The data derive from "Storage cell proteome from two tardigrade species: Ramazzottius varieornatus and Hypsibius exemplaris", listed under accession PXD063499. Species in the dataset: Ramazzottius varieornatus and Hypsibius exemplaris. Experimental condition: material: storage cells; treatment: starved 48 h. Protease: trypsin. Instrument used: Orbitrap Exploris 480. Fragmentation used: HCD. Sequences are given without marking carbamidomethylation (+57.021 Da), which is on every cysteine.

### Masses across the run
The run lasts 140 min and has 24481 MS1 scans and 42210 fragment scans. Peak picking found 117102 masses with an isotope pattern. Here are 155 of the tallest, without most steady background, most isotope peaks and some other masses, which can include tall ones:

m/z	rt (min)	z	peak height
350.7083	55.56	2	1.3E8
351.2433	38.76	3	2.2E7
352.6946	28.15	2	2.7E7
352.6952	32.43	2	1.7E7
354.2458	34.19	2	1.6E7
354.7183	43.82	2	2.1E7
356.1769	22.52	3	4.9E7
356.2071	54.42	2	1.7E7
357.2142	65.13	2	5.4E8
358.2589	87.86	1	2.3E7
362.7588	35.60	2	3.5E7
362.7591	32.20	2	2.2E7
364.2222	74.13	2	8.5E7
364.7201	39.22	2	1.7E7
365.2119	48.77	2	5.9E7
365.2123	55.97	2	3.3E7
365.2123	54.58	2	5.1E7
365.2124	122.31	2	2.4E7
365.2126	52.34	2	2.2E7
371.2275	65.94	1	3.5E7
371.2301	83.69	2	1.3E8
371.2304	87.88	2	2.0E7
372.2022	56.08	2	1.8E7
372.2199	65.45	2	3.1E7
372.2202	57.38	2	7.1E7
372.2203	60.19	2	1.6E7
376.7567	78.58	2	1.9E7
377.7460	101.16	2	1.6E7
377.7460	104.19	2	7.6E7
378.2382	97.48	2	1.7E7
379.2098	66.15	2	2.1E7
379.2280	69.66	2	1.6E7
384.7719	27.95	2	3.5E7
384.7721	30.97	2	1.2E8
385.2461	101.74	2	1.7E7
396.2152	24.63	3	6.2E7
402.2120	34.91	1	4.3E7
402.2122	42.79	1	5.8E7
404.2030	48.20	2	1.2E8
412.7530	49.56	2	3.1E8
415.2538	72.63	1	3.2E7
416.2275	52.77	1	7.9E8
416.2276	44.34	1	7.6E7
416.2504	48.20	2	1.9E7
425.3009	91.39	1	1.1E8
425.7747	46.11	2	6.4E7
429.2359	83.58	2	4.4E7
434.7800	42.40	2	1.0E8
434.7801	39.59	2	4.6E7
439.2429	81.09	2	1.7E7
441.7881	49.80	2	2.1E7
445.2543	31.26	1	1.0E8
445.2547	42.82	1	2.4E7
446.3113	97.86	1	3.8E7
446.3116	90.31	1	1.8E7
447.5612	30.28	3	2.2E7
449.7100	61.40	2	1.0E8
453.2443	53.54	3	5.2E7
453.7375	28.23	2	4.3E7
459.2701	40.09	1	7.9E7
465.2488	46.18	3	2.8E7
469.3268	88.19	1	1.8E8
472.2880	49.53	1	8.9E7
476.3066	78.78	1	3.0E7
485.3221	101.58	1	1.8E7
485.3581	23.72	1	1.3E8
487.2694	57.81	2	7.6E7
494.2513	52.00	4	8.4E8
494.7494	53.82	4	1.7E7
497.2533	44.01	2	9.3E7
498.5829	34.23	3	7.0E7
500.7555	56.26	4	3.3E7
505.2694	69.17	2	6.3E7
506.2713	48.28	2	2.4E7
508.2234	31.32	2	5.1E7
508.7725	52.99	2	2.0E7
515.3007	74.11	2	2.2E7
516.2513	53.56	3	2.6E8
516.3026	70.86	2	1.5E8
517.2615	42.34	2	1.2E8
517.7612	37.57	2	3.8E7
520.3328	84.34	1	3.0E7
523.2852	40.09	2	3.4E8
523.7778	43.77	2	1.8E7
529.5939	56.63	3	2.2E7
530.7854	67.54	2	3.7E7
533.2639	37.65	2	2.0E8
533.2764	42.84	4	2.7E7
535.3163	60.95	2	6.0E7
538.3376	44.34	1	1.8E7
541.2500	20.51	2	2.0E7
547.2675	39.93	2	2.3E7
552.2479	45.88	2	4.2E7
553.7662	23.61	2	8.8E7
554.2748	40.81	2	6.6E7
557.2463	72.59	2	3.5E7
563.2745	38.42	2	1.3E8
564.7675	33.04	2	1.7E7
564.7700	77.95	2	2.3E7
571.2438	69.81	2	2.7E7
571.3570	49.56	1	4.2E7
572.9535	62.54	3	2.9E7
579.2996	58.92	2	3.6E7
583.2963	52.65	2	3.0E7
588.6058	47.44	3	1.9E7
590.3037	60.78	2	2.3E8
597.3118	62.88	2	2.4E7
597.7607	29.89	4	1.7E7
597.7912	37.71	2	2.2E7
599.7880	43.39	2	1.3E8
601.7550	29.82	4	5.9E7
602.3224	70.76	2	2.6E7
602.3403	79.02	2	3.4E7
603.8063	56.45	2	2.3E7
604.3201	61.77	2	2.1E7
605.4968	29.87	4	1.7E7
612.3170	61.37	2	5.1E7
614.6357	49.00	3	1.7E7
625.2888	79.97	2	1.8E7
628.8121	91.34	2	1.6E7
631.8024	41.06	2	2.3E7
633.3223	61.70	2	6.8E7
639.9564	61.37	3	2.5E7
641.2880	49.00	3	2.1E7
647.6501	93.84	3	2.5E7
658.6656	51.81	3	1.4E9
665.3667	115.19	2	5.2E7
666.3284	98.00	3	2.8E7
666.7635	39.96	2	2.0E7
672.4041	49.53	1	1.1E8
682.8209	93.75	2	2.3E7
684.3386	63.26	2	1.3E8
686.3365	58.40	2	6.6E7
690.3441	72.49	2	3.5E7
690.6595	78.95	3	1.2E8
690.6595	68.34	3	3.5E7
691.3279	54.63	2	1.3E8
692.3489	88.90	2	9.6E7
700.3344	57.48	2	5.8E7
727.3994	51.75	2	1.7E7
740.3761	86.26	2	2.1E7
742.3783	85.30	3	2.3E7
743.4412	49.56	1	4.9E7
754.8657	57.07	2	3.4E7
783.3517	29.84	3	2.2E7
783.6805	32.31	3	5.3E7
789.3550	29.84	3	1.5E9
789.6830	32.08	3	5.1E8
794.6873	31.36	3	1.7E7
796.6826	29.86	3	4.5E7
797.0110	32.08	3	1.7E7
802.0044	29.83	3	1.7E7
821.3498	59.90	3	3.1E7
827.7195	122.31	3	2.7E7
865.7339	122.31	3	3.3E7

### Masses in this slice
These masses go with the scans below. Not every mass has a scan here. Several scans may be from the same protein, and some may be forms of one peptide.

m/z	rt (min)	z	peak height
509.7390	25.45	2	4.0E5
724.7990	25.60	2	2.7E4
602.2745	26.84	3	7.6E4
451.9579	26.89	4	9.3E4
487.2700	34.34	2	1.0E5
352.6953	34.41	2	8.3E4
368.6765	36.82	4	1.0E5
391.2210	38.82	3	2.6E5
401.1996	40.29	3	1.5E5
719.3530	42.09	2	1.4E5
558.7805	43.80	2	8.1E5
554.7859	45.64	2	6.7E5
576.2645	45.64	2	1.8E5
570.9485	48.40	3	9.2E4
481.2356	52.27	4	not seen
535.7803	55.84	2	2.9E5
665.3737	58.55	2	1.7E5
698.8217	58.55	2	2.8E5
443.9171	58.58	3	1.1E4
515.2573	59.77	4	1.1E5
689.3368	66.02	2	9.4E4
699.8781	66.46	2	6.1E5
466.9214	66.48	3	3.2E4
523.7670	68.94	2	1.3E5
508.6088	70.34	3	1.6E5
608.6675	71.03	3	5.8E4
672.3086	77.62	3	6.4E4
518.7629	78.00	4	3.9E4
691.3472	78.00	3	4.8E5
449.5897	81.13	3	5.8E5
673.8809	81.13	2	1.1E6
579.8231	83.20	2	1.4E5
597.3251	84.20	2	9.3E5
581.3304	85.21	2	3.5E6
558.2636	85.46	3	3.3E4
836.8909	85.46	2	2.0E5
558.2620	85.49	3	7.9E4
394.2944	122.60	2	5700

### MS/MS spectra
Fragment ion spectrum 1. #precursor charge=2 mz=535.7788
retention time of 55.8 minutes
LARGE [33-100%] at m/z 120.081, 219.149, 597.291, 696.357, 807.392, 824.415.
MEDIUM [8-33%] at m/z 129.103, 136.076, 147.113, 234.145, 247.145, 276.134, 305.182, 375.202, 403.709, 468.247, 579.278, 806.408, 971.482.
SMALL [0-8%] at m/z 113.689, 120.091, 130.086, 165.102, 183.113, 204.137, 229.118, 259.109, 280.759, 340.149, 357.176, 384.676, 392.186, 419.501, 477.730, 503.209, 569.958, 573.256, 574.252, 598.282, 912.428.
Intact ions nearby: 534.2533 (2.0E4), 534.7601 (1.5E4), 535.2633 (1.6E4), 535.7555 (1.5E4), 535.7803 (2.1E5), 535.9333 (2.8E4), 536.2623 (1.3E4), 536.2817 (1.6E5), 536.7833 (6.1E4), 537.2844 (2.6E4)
Call: VFQVEYASK, 99%
Source protein: Proteasome subunit alpha type (BV898_04037, A0A1W0X430)
Assignments:
120.081 immonium F
129.103 y_1-H2O
130.086 y_1-NH3
136.076 immonium Y
147.113 y_1
219.149 a_2
229.118 VE internal
234.145 y_2
247.145 b_2
276.134 FQ internal
305.182 y_3
357.176 QVE internal
375.202 b_3
403.709 y_7-H2O^2
468.247 y_4
477.730 y_8-NH3^2
579.278 y_5-H2O
597.291 y_5
696.357 y_6
806.408 y_7-H2O
807.392 y_7-NH3
824.415 y_7
971.482 y_8

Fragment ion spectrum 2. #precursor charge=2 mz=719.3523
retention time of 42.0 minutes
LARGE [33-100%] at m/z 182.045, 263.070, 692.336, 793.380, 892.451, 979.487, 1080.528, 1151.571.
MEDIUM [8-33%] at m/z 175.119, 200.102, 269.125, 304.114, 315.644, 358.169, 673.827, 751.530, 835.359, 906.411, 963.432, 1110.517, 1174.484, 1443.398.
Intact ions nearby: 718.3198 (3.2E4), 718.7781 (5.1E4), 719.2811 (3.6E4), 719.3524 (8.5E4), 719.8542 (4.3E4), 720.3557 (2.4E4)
Call: GTQATSVTPEQYR, 99%
Source protein: Quinone oxidoreductase (BV898_05089, A0A1W0X0P3)
Assignments:
175.119 y_1
200.102 QA internal
269.125 b_3-H2O
358.169 b_4
692.336 y_5
793.380 y_6
892.451 y_7
979.487 y_8
1080.528 y_9
1151.571 y_10

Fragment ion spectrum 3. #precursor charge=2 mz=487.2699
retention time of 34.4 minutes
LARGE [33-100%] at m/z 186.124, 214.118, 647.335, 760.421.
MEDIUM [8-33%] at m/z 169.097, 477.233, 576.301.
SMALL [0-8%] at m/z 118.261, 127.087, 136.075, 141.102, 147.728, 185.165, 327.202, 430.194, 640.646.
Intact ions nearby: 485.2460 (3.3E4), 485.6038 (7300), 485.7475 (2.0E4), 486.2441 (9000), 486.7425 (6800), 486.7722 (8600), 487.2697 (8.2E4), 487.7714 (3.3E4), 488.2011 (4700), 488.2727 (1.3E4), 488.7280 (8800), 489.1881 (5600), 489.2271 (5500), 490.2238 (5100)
Call: NVIAVSQDK, 99%
Source protein: Alpha-galactosidase (BV898_16302, A0A9X6NCX5)
Assignments:
186.124 a_2
214.118 b_2
327.202 b_3
430.194 VSQD internal
477.233 y_4
576.301 y_5
647.335 y_6
760.421 y_7

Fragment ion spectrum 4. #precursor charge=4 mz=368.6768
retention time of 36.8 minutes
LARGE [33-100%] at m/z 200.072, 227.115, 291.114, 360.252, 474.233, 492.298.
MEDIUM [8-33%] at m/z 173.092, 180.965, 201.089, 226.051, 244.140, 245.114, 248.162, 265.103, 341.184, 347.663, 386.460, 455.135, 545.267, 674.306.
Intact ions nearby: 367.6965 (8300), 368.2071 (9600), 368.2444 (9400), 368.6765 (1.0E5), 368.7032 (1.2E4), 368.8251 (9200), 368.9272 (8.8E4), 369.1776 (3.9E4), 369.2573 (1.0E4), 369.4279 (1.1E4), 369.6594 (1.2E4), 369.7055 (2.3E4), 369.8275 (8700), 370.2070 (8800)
Call: unknown

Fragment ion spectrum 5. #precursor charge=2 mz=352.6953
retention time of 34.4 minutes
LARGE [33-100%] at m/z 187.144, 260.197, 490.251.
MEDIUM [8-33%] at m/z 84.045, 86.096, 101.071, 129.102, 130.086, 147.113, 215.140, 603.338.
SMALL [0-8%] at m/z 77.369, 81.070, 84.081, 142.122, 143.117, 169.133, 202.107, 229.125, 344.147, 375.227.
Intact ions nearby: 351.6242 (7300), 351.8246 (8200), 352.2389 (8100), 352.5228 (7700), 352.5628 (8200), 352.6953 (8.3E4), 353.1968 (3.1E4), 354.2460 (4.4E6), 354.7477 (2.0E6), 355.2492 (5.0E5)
Call: unassigned

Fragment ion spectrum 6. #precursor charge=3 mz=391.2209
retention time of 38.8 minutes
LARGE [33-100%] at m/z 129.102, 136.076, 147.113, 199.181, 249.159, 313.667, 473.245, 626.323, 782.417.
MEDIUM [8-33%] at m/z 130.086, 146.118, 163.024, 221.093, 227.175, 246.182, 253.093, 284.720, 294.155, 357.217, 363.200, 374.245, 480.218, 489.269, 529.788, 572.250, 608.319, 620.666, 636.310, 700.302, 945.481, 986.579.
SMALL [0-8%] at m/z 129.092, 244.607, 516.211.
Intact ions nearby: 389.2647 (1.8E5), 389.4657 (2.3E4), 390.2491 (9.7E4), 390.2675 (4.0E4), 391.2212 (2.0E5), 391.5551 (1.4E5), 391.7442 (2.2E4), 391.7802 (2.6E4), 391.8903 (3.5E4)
Call: IIYGVHDQVK, 99%
Source protein: Proteasome subunit alpha type (BV898_04037, A0A1W0X430)
Assignments:
129.102 y_1-H2O
130.086 y_1-NH3
136.076 immonium Y
147.113 y_1
199.181 a_2
221.093 YG internal
227.175 b_2
246.182 y_2
253.093 HD internal
294.155 GVH internal
313.667 y_5^2
357.217 y_3-NH3
363.200 y_6^2
374.245 y_3
473.245 y_8^2
480.218 VHDQ internal
489.269 y_4
529.788 y_9^2
608.319 y_5-H2O
626.323 y_5
782.417 y_7
945.481 y_8

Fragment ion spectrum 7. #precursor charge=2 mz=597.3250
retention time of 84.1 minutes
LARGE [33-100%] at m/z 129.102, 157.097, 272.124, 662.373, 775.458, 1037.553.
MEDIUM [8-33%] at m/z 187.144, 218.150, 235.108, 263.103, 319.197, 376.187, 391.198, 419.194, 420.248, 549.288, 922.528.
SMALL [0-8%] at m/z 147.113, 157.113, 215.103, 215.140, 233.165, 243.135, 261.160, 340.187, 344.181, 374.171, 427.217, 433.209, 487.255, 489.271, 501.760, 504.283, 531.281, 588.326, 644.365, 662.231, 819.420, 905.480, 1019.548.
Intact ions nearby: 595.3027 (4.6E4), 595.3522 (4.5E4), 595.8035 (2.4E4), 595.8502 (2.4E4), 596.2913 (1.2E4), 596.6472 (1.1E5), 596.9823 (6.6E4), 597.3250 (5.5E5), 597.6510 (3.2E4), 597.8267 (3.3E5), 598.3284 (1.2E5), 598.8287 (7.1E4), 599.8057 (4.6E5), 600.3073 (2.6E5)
Call: GVDFILETTAK, 99%
Source protein: Quinone oxidoreductase (BV898_05089, A0A1W0X0P3)
Assignments:
129.102 a_2
147.113 y_1
157.097 b_2
215.103 VD internal
215.140 LE-CO internal
218.150 y_2
233.165 FI-CO internal
235.108 DF-CO internal
243.135 LE internal
261.160 FI internal
263.103 DF internal
272.124 b_3
319.197 y_3
344.181 LET internal
376.187 DFI internal
391.198 a_4
419.194 b_4
420.248 y_4
489.271 DFIL internal
531.281 y_5-H2O
549.288 y_5
588.326 precursor-H2O^2
644.365 y_6-H2O
662.373 y_6
775.458 y_7
922.528 y_8
1019.548 y_9-H2O
1037.553 y_9

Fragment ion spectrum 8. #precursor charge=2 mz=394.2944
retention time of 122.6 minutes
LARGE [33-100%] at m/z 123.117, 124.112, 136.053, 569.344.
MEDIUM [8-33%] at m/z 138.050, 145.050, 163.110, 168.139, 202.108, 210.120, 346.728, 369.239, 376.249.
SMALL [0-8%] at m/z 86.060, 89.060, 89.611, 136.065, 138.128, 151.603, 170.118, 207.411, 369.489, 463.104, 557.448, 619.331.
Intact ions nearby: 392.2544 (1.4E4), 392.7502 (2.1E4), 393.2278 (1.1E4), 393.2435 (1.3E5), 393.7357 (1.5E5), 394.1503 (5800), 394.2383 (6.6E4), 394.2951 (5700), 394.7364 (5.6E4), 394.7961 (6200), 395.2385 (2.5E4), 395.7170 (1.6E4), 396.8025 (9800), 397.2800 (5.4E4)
Call: no peptide assigned

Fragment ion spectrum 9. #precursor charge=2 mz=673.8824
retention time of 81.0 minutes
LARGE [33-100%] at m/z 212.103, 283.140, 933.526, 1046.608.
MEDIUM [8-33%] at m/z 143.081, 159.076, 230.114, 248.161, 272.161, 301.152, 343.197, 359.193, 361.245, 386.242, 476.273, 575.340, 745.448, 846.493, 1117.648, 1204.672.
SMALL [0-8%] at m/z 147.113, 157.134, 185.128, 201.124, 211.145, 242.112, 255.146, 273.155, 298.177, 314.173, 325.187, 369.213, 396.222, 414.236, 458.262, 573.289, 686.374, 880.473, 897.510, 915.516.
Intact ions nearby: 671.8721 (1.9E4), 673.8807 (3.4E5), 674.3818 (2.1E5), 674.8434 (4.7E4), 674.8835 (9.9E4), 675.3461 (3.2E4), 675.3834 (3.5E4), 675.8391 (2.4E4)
Call: AASALSTAVVDITK, 99%
Source protein: Fatty acid-binding protein, heart (BV898_06945, A0A1W0WV62)
Assignments:
143.081 b_2
147.113 y_1
157.134 AL-CO internal
159.076 AS internal
185.128 AL internal
201.124 LS internal
212.103 b_3-H2O
230.114 b_3
248.161 y_2
272.161 SAL internal
273.155 a_4
283.140 b_4-H2O
301.152 b_4
314.173 VVD internal
343.197 ASAL internal
359.193 SALS internal
361.245 y_3
386.242 a_5
396.222 b_5-H2O
414.236 b_5
458.262 y_4-H2O
476.273 y_4
575.340 y_5
745.448 y_7
846.493 y_8
915.516 y_9-H2O
933.526 y_9
1046.608 y_10
1117.648 y_11
1204.672 y_12

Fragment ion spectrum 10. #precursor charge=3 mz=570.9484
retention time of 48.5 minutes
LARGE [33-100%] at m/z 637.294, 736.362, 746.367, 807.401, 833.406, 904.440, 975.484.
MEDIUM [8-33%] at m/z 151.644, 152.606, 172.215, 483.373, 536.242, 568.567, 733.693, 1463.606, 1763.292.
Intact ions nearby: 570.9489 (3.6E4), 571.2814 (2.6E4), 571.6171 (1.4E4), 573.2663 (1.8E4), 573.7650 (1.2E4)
Call: RYTDTVAASDEEVVR, 90%
Source protein: Proteasome subunit alpha type (BV898_19681, A0A9X6NM27)
Assignments:
536.242 b_4
637.294 b_5
736.362 b_6
746.367 y_6
807.401 b_7
833.406 y_7
904.440 y_8
975.484 y_9

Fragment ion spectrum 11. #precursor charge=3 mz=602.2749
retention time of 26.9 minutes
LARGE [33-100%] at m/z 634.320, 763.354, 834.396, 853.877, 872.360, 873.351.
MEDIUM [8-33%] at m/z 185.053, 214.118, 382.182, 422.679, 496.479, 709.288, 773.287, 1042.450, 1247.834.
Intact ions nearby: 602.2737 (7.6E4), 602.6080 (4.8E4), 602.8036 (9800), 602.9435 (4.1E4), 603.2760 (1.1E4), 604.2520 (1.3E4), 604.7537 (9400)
Call: VNGDHADYVAESDREK, 90%
Source protein: Heat shock protein 105 kDa (BV898_11030, A0A1W0WHV2)
Assignments:
214.118 b_2
382.182 y_6^2
634.320 y_5
709.288 b_7
763.354 y_6
834.396 y_7
872.360 b_8
1042.450 b_10

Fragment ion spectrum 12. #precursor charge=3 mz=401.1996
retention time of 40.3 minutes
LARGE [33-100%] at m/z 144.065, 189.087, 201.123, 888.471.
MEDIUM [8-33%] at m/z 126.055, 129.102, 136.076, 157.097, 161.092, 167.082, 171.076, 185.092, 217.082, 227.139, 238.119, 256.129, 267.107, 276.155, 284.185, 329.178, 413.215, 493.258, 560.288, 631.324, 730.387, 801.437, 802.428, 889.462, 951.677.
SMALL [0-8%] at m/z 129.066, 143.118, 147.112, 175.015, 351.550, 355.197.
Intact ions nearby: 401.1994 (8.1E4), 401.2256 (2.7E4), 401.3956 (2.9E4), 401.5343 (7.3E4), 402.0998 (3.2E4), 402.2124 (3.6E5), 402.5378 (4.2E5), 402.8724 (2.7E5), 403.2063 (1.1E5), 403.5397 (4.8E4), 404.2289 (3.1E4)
Call: DTPSAVAFHEK, 99%
Source protein: Heat shock protein 105 kDa (BV898_11030, A0A1W0WHV2)
Assignments:
129.102 y_1-H2O
147.112 y_1
189.087 a_2
217.082 b_2
238.119 PSA-H2O internal
256.129 PSA internal
276.155 y_2
329.178 y_9^3
355.197 PSAV internal
413.215 y_3
493.258 y_9^2
560.288 y_4
631.324 y_5
730.387 y_6
801.437 y_7
888.471 y_8

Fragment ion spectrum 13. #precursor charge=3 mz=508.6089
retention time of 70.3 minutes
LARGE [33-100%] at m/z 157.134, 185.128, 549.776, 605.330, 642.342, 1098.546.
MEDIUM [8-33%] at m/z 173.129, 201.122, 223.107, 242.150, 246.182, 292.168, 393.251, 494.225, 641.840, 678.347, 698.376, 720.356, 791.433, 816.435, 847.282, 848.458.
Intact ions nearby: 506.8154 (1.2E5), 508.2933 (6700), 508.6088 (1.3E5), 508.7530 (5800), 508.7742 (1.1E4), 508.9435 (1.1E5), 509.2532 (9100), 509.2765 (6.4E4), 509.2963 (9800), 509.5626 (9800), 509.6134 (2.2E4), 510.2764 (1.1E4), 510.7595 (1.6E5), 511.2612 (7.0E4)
Call: GAIAISYKDPDFVK, 99%
Source protein: Quinone oxidoreductase (BV898_05089, A0A1W0X0P3)
Assignments:
157.134 AI-CO internal
173.129 IS-CO internal
185.128 AI internal
201.122 IS internal
242.150 b_3
246.182 y_2
292.168 YK internal
393.251 y_3
494.225 SYKD internal
549.776 y_9^2
605.330 y_5
641.840 y_11^2
642.342 y_11^2+i
698.376 y_12^2
720.356 y_6
848.458 y_7
1098.546 y_9

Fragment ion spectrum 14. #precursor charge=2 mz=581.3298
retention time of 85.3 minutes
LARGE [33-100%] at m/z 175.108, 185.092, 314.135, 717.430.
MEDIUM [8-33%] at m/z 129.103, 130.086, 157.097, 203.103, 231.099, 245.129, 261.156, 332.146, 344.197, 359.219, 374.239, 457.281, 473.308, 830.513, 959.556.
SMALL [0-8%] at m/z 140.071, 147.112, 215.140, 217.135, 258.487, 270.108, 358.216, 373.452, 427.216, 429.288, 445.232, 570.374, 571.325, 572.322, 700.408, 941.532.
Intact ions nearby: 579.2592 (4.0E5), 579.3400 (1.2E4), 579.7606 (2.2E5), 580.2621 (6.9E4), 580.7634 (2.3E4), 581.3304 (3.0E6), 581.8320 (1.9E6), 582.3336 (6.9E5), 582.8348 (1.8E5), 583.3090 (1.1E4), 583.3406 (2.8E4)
Call: TTELPFVLNK, 99%
Source protein: Fatty acid-binding protein, heart (BV898_06945, A0A1W0WV62)
Assignments:
129.103 y_1-H2O
130.086 y_1-NH3
147.112 y_1
175.108 a_2
185.092 b_2-H2O
203.103 b_2
217.135 PF-CO internal
231.099 TE internal
245.129 PF internal
261.156 y_2
314.135 b_3-H2O
332.146 b_3
344.197 PFV internal
359.219 y_6^2
374.239 y_3
427.216 b_4-H2O
445.232 b_4
457.281 LPFV internal
473.308 y_4
571.325 PFVLN internal
572.322 precursor-H2O^2
700.408 y_6-NH3
717.430 y_6
830.513 y_7
959.556 y_8

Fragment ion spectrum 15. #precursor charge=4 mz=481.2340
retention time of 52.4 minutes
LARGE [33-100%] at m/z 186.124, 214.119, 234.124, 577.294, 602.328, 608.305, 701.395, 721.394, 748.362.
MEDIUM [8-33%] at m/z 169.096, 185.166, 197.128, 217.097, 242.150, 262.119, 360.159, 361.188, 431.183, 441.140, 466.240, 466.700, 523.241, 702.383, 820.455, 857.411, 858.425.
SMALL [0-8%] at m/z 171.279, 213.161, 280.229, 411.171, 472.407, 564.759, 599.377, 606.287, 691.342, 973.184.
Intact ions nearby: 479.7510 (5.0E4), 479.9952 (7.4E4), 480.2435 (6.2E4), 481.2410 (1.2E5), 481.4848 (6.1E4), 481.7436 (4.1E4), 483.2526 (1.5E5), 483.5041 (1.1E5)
Call: unidentified

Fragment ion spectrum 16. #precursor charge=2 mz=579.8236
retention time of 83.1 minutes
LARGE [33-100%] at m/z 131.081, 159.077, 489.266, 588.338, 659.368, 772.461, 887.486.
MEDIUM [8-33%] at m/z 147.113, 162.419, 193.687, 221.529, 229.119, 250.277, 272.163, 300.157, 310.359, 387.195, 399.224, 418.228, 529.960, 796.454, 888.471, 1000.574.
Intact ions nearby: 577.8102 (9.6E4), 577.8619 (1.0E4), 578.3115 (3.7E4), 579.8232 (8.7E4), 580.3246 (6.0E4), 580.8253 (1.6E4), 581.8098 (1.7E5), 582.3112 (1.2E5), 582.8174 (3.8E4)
Call: SALDLAVAAAEK, 99%
Source protein: Phosphoglucomutase-2 (BV898_08889, A0A1W0WP91)
Assignments:
131.081 a_2
147.113 y_1
159.077 b_2
229.119 LD internal
272.163 b_3
300.157 ALD internal
399.224 DLAV internal
418.228 y_4
489.266 y_5
588.338 y_6
659.368 y_7
772.461 y_8
887.486 y_9
1000.574 y_10

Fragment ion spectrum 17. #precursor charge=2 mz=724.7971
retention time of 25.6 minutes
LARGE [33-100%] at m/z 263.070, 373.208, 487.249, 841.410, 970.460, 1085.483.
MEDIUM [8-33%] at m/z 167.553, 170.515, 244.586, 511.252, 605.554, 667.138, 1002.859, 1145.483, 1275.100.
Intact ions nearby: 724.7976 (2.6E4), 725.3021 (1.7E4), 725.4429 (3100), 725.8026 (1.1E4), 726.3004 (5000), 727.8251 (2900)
Call: M(+15.99)DTDEPQENPEK, 99%
Source protein: Heat shock protein 105 kDa (BV898_11030, A0A1W0WHV2)
Assignments:
263.070 b_2
373.208 y_3
487.249 y_4
841.410 y_7
970.460 y_8
1085.483 y_9

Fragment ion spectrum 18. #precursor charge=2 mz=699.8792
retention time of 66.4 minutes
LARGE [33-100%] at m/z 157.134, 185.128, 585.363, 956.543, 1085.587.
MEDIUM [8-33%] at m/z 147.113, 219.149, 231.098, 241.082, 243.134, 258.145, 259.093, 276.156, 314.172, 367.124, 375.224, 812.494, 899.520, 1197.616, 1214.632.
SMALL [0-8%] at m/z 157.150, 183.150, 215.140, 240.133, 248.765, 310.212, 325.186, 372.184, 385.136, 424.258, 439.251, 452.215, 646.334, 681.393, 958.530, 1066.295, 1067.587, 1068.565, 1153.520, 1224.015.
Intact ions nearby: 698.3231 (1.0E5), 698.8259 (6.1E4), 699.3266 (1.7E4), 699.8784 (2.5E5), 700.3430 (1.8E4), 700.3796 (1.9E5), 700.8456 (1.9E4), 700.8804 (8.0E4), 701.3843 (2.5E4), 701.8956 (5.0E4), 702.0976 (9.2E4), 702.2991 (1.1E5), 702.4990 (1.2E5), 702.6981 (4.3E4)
Call: ALEEGSINPIVEK, 99%
Source protein: Quinone oxidoreductase (BV898_05089, A0A1W0X0P3)
Assignments:
147.113 y_1
157.134 a_2
185.128 b_2
215.140 LE-CO internal
231.098 EE-CO internal
241.082 EE-H2O internal
243.134 LE internal
258.145 y_2-H2O
259.093 EE internal
276.156 y_2
310.212 PIV internal
314.172 b_3
325.186 INP internal
375.224 y_3
424.258 NPIV internal
585.363 y_5
681.393 y_6-H2O
812.494 y_7
899.520 y_8
956.543 y_9
1068.565 y_10-NH3
1085.587 y_10
1214.632 y_11

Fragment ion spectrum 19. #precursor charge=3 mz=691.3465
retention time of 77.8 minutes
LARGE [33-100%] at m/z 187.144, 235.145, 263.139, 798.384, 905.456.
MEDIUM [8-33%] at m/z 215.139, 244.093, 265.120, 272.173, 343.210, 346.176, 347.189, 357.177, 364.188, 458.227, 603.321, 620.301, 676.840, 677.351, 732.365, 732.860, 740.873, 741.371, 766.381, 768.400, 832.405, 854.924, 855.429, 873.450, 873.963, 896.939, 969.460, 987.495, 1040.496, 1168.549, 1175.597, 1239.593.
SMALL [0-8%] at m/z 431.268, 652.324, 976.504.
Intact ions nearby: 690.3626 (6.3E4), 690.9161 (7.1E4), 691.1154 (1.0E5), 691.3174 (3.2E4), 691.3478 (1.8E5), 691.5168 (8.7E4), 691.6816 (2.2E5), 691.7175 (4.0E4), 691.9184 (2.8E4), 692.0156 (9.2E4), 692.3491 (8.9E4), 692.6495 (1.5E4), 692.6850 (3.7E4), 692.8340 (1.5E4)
Call: VYTIDQIAQAHNDLM(+15.99)APR, 99%
Source protein: Quinone oxidoreductase (BV898_05089, A0A1W0X0P3)
Assignments:
187.144 TI-CO internal
215.139 TI internal
235.145 a_2
244.093 DQ internal
263.139 b_2
265.120 YT internal
272.173 y_2
343.210 y_3
346.176 b_3-H2O
357.177 IDQ internal
364.188 b_3
458.227 TIDQ internal
603.321 y_5
620.301 y_11^2
676.840 y_12^2
732.365 y_13-NH3^2
732.860 y_13-NH3^2+i
740.873 y_13^2
741.371 y_13^2+i
766.381 y_14-CH4SO^2
768.400 y_7-CH4SO
798.384 y_14^2
832.405 y_7
854.924 y_15^2
855.429 y_15^2+i
873.450 y_16-CH4SO^2
896.939 y_16-NH3^2
905.456 y_16^2
969.460 y_8
976.504 y_9-CH4SO
1040.496 y_9
1168.549 y_10
1175.597 y_11-CH4SO
1239.593 y_11

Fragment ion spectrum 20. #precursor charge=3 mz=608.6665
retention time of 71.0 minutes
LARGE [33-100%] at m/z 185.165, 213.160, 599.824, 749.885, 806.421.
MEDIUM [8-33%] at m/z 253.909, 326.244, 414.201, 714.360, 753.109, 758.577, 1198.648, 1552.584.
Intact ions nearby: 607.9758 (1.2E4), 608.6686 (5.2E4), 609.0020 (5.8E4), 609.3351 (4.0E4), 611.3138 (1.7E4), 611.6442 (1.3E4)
Call: VILANDPDADRLALAEK, 90%
Source protein: Phosphoglucomutase-2 (BV898_08889, A0A1W0WP91)
Assignments:
185.165 a_2
213.160 b_2
326.244 b_3
414.201 LAND internal
599.824 y_11^2
714.360 y_13^2
749.885 y_14^2
806.421 y_15^2
1198.648 y_11

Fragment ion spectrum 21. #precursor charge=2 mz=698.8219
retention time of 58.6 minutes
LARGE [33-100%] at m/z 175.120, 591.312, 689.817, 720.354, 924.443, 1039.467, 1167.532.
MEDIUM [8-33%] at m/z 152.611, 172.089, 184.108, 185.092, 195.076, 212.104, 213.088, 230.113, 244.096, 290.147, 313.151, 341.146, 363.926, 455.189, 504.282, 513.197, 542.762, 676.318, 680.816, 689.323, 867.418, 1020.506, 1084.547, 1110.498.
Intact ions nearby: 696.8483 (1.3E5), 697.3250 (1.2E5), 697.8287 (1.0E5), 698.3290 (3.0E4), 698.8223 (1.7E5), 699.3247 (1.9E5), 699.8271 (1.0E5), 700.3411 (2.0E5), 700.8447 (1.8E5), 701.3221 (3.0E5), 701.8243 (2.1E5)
Call: QTGADGFESTIDR, 99%
Source protein: Fatty acid-binding protein, heart (BV898_06945, A0A1W0WV62)
Assignments:
175.120 y_1
212.104 b_2-H2O
213.088 b_2-NH3
230.113 b_2
290.147 y_2
341.146 b_4-NH3
455.189 b_5-H2O
504.282 y_4
513.197 b_6-NH3
591.312 y_5
689.817 precursor-H2O^2
720.354 y_6
867.418 y_7
924.443 y_8
1039.467 y_9
1110.498 y_10
1167.532 y_11

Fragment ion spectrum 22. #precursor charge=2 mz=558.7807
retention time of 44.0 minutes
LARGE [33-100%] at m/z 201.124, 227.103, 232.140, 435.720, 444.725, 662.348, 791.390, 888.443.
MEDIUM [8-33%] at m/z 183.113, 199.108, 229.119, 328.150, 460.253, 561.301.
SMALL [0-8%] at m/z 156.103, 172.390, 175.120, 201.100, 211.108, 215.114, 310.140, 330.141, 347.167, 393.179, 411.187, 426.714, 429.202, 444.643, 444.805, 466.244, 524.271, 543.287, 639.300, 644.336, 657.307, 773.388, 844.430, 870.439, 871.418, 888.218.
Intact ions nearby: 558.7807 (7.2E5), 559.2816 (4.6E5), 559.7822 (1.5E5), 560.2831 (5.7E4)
Call: EVPETTIDGR, 99%
Source protein: Fatty acid-binding protein, heart (BV898_06945, A0A1W0WV62)
Assignments:
175.120 y_1
199.108 PE-CO internal
201.124 a_2
211.108 b_2-H2O
215.114 y_2-NH3
227.103 PE internal
229.119 b_2
232.140 y_2
310.140 PET-H2O internal
328.150 PET internal
330.141 y_3-NH3
347.167 y_3
429.202 PETT internal
435.720 y_8-H2O^2
444.725 y_8^2
460.253 y_4
543.287 y_5-H2O
561.301 y_5
639.300 b_6-H2O
644.336 y_6-H2O
657.307 b_6
662.348 y_6
791.390 y_7
870.439 y_8-H2O
871.418 y_8-NH3
888.443 y_8

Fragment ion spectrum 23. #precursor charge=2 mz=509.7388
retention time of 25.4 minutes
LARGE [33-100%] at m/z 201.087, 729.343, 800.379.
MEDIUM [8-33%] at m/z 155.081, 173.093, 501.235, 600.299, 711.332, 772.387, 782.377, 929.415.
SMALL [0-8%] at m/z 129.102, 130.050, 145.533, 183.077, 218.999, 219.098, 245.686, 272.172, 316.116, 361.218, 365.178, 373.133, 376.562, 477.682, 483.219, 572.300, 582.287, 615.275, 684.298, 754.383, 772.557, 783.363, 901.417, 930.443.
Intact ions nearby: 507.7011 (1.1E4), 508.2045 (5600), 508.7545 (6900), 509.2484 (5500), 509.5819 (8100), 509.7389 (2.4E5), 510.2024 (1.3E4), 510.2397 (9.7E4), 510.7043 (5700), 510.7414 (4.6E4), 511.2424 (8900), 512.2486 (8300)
Call: KGEGEVEAEA, 99%
Source protein: Troponin I (BV898_12749, A0A1W0WCW3)
Assignments:
201.087 y_2-H2O
219.098 y_2
316.116 EGE internal
365.178 b_7^2
373.133 GEGE internal
483.219 b_5-H2O
501.235 b_5
582.287 b_6-H2O
600.299 b_6
711.332 b_7-H2O
729.343 b_7
772.387 a_8
782.377 b_8-H2O
800.379 b_8
929.415 b_9

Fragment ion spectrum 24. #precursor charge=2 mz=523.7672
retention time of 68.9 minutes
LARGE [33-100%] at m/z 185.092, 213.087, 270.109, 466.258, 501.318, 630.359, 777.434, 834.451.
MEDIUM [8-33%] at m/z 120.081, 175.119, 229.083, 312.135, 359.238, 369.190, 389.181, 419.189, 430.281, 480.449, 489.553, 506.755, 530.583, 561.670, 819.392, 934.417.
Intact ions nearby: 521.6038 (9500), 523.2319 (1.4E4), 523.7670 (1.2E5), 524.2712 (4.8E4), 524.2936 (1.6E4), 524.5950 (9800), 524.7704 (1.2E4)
Call: DPGFEAAALR, 99%
Source protein: Calponin-homology (CH) domain-containing protein (BV898_07788, A0A1W0WSL8)
Assignments:
120.081 immonium F
175.119 y_1
185.092 a_2
213.087 b_2
270.109 b_3
359.238 y_3
430.281 y_4
466.258 y_9^2
501.318 y_5
630.359 y_6
777.434 y_7
834.451 y_8

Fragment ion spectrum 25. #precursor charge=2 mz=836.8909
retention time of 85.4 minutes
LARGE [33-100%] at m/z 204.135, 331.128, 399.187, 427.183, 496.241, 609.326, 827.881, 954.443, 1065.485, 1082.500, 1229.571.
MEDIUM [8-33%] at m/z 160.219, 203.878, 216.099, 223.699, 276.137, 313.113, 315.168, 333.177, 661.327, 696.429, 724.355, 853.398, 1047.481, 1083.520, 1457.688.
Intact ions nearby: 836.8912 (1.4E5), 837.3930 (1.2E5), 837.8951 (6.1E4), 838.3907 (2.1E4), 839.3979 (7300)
Call: QSDLFQTEDLYEGK, 99%
Source protein: Calponin-homology (CH) domain-containing protein (BV898_07788, A0A1W0WSL8)
Assignments:
204.135 y_2
216.099 b_2
276.137 FQ internal
313.113 b_3-H2O
315.168 y_3-H2O
331.128 b_3
333.177 y_3
427.183 b_4-NH3
496.241 y_4
609.326 y_5
724.355 y_6
827.881 precursor-H2O^2
853.398 y_7
954.443 y_8
1065.485 y_9-NH3
1082.500 y_9
1229.571 y_10
1457.688 y_12

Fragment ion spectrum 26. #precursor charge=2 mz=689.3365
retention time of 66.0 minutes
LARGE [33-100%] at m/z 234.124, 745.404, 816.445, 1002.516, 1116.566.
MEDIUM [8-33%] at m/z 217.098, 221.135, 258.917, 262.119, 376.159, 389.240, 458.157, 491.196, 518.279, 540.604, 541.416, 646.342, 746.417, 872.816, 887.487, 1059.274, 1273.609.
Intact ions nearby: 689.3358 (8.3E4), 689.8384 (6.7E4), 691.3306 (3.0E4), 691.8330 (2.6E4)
Call: NFNDAAVQEELK, 99%
Source protein: Heat shock protein 105 kDa (BV898_11030, A0A1W0WHV2)
Assignments:
234.124 a_2
262.119 b_2
376.159 b_3
389.240 y_3
491.196 b_4
518.279 y_4
646.342 y_5
745.404 y_6
816.445 y_7
887.487 y_8
1002.516 y_9
1116.566 y_10

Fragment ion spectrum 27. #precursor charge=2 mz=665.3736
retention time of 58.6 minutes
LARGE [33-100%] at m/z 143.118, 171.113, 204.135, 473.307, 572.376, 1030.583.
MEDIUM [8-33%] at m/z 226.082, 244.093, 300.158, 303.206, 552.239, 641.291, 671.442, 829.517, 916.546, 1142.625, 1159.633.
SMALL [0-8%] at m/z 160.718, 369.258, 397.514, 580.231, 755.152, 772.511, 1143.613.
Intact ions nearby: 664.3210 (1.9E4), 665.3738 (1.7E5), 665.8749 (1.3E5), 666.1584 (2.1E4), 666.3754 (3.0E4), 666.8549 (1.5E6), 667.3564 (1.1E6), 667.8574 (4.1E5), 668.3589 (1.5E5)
Call: AVENSGTVVGIVGK, 99%
Source protein: Proteasome subunit alpha type (BV898_04037, A0A1W0X430)
Assignments:
143.118 a_2
171.113 b_2
204.135 y_2
226.082 EN-H2O internal
244.093 EN internal
300.158 b_3
303.206 y_3
473.307 y_5
572.376 y_6
641.291 b_7-H2O
671.442 y_7
829.517 y_9
916.546 y_10
1030.583 y_11
1142.625 y_12-NH3
1159.633 y_12

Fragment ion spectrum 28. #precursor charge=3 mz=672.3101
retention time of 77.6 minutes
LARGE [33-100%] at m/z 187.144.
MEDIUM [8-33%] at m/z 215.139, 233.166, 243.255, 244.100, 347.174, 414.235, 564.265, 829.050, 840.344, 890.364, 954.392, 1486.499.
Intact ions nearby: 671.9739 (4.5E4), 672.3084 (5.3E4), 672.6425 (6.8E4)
Call: TIQAFIEQENEM(+15.99)SSQDK via the M+1 peak, 90%
Source protein: Heat shock protein 105 kDa (BV898_11030, A0A1W0WHV2)
Assignments:
187.144 a_2
215.139 b_2
347.174 QAF internal
414.235 b_4
564.265 y_5
840.344 y_7
954.392 y_8

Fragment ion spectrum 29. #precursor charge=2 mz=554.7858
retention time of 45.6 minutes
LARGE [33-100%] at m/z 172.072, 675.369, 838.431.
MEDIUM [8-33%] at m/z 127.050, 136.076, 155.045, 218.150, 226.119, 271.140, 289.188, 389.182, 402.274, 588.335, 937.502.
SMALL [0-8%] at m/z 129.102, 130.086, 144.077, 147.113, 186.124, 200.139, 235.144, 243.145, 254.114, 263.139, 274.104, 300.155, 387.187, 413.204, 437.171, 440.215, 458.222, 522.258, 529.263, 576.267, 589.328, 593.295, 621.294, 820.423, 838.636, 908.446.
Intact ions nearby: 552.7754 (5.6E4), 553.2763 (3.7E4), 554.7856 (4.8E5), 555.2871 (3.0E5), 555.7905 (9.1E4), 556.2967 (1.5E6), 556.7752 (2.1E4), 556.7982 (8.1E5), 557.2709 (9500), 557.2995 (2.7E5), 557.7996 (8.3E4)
Call: GNVYSGELAAK, 99%
Source protein: Calponin-homology (CH) domain-containing protein (BV898_07788, A0A1W0WSL8)
Assignments:
129.102 y_1-H2O
130.086 y_1-NH3
136.076 immonium Y
144.077 a_2
147.113 y_1
155.045 b_2-NH3
172.072 b_2
200.139 y_2-H2O
218.150 y_2
235.144 VY-CO internal
243.145 a_3
254.114 b_3-NH3
263.139 VY internal
271.140 b_3
274.104 SGE internal
289.188 y_3
300.155 GEL internal
387.187 SGEL internal
402.274 y_4
437.171 YSGE internal
588.335 y_6
675.369 y_7
820.423 y_8-H2O
838.431 y_8
937.502 y_9

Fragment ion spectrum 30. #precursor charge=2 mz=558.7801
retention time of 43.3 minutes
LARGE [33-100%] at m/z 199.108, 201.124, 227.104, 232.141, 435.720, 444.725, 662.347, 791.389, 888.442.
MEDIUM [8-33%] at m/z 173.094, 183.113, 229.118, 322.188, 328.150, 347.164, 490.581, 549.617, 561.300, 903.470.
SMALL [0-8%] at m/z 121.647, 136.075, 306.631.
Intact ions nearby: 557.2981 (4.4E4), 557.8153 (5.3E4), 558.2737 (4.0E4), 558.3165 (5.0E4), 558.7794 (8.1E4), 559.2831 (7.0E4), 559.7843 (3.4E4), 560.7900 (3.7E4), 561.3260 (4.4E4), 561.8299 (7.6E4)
The same precursor as scan 22. Shared peaks include that scan's b_2, y_2, y_3, y_5, y_6, y_7, y_8 and y_8^2.
Call: EVPETTIDGR, 99%
Source protein: Fatty acid-binding protein, heart (BV898_06945, A0A1W0WV62)
Assignments:
199.108 PE-CO internal
201.124 a_2
227.104 PE internal
229.118 b_2
232.141 y_2
328.150 PET internal
347.164 y_3
435.720 y_8-H2O^2
444.725 y_8^2
561.300 y_5
662.347 y_6
791.389 y_7
888.442 y_8

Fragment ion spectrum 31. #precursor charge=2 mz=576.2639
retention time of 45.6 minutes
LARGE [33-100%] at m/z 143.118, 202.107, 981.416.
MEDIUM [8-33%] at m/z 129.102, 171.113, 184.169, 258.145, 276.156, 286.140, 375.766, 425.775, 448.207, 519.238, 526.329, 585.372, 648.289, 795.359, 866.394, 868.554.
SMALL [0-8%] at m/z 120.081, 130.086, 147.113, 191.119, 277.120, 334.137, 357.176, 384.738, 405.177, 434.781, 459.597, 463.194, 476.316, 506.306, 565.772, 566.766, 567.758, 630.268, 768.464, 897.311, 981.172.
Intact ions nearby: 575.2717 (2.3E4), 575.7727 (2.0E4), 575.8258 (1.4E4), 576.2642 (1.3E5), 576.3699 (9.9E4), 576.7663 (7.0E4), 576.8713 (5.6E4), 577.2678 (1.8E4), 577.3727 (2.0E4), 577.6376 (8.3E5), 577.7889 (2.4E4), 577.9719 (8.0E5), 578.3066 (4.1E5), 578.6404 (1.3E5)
Call: AVDAFEAGDEK, 99%
Source protein: Heat shock protein 105 kDa (BV898_11030, A0A1W0WHV2)
Assignments:
120.081 immonium F
129.102 y_1-H2O
130.086 y_1-NH3
143.118 a_2
147.113 y_1
171.113 b_2
258.145 a_3
276.156 y_2
277.120 FE internal
286.140 b_3
357.176 b_4
405.177 FEAG internal
448.207 y_4
519.238 y_5
567.758 precursor-NH3^2
630.268 y_6-H2O
648.289 y_6
795.359 y_7
866.394 y_8
981.416 y_9

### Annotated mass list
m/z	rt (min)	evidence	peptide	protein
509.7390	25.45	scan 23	KGEGEVEAEA	Troponin I (A0A1W0WCW3)
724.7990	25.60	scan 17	M(+15.99)DTDEPQENPEK	Heat shock protein 105 kDa (A0A1W0WHV2)
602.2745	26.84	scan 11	VNGDHADYVAESDREK	Heat shock protein 105 kDa (A0A1W0WHV2)
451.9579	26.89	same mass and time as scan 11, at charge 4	VNGDHADYVAESDREK	Heat shock protein 105 kDa (A0A1W0WHV2)
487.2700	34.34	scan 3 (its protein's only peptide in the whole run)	NVIAVSQDK	Alpha-galactosidase (A0A9X6NCX5) (rests on one peptide)
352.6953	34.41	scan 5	unknown	-
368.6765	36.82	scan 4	unknown	-
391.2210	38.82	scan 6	IIYGVHDQVK	Proteasome subunit alpha type (A0A1W0X430)
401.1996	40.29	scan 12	DTPSAVAFHEK	Heat shock protein 105 kDa (A0A1W0WHV2)
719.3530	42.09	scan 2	GTQATSVTPEQYR	Quinone oxidoreductase (A0A1W0X0P3)
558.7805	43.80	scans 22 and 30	EVPETTIDGR	Fatty acid-binding protein, heart (A0A1W0WV62)
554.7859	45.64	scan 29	GNVYSGELAAK	Calponin-homology (CH) domain-containing protein (A0A1W0WSL8)
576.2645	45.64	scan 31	AVDAFEAGDEK	Heat shock protein 105 kDa (A0A1W0WHV2)
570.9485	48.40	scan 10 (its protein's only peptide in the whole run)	RYTDTVAASDEEVVR	Proteasome subunit alpha type (A0A9X6NM27) (rests on one peptide)
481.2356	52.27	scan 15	unknown	-
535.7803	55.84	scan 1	VFQVEYASK	Proteasome subunit alpha type (A0A1W0X430)
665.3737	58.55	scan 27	AVENSGTVVGIVGK	Proteasome subunit alpha type (A0A1W0X430)
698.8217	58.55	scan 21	QTGADGFESTIDR	Fatty acid-binding protein, heart (A0A1W0WV62)
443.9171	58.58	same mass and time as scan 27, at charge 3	AVENSGTVVGIVGK	Proteasome subunit alpha type (A0A1W0X430)
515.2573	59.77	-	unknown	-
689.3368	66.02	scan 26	NFNDAAVQEELK	Heat shock protein 105 kDa (A0A1W0WHV2)
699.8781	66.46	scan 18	ALEEGSINPIVEK	Quinone oxidoreductase (A0A1W0X0P3)
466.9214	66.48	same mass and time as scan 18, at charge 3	ALEEGSINPIVEK	Quinone oxidoreductase (A0A1W0X0P3)
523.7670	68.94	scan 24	DPGFEAAALR	Calponin-homology (CH) domain-containing protein (A0A1W0WSL8)
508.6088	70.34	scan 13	GAIAISYKDPDFVK	Quinone oxidoreductase (A0A1W0X0P3)
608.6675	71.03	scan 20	VILANDPDADRLALAEK	Phosphoglucomutase-2 (A0A1W0WP91)
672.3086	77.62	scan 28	TIQAFIEQENEM(+15.99)SSQDK via the M+1 peak	Heat shock protein 105 kDa (A0A1W0WHV2)
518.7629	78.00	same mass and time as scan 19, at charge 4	VYTIDQIAQAHNDLM(+15.99)APR	Quinone oxidoreductase (A0A1W0X0P3)
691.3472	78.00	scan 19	VYTIDQIAQAHNDLM(+15.99)APR	Quinone oxidoreductase (A0A1W0X0P3)
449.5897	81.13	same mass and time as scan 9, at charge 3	AASALSTAVVDITK	Fatty acid-binding protein, heart (A0A1W0WV62)
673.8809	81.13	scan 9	AASALSTAVVDITK	Fatty acid-binding protein, heart (A0A1W0WV62)
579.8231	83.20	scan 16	SALDLAVAAAEK	Phosphoglucomutase-2 (A0A1W0WP91)
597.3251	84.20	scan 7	GVDFILETTAK	Quinone oxidoreductase (A0A1W0X0P3)
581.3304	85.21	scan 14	TTELPFVLNK	Fatty acid-binding protein, heart (A0A1W0WV62)
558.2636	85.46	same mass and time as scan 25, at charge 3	QSDLFQTEDLYEGK	Calponin-homology (CH) domain-containing protein (A0A1W0WSL8)
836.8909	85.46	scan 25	QSDLFQTEDLYEGK	Calponin-homology (CH) domain-containing protein (A0A1W0WSL8)
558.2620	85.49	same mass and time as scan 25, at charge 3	QSDLFQTEDLYEGK	Calponin-homology (CH) domain-containing protein (A0A1W0WSL8)
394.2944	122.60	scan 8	unknown	-

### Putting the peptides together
- Scans 1, 6 and 27: 3 peptides of Proteasome subunit alpha type (BV898_04037, A0A1W0X430). These scans cover residues 21-43 and 197-206 of its 253 residues.
- Scans 2, 7, 13, 18 and 19: 5 peptides of Quinone oxidoreductase (BV898_05089, A0A1W0X0P3). These scans cover residues 194-207, 217-227, 267-279 and 288-318 of its 329 residues.
- Scans 9, 14, 21, 22 and 30: 4 peptides of Fatty acid-binding protein, heart (BV898_06945, A0A1W0WV62). These scans cover residues 32-45, 61-80 and 97-109 of its 134 residues.
- Scans 11, 12, 17, 26, 28 and 31: 6 peptides of Heat shock protein 105 kDa (BV898_11030, A0A1W0WHV2). These scans cover residues 78-88, 118-129, 581-592, 618-634, 657-672 and 737-747 of its 843 residues.
- Scans 16 and 20: 2 peptides of Phosphoglucomutase-2 (BV898_08889, A0A1W0WP91). These scans cover residues 292-303 and 308-324 of its 603 residues.
- Scans 24, 25 and 29: 3 peptides of Calponin-homology (CH) domain-containing protein (BV898_07788, A0A1W0WSL8). These scans cover residues 20-29, 68-78 and 97-110 of its 143 residues.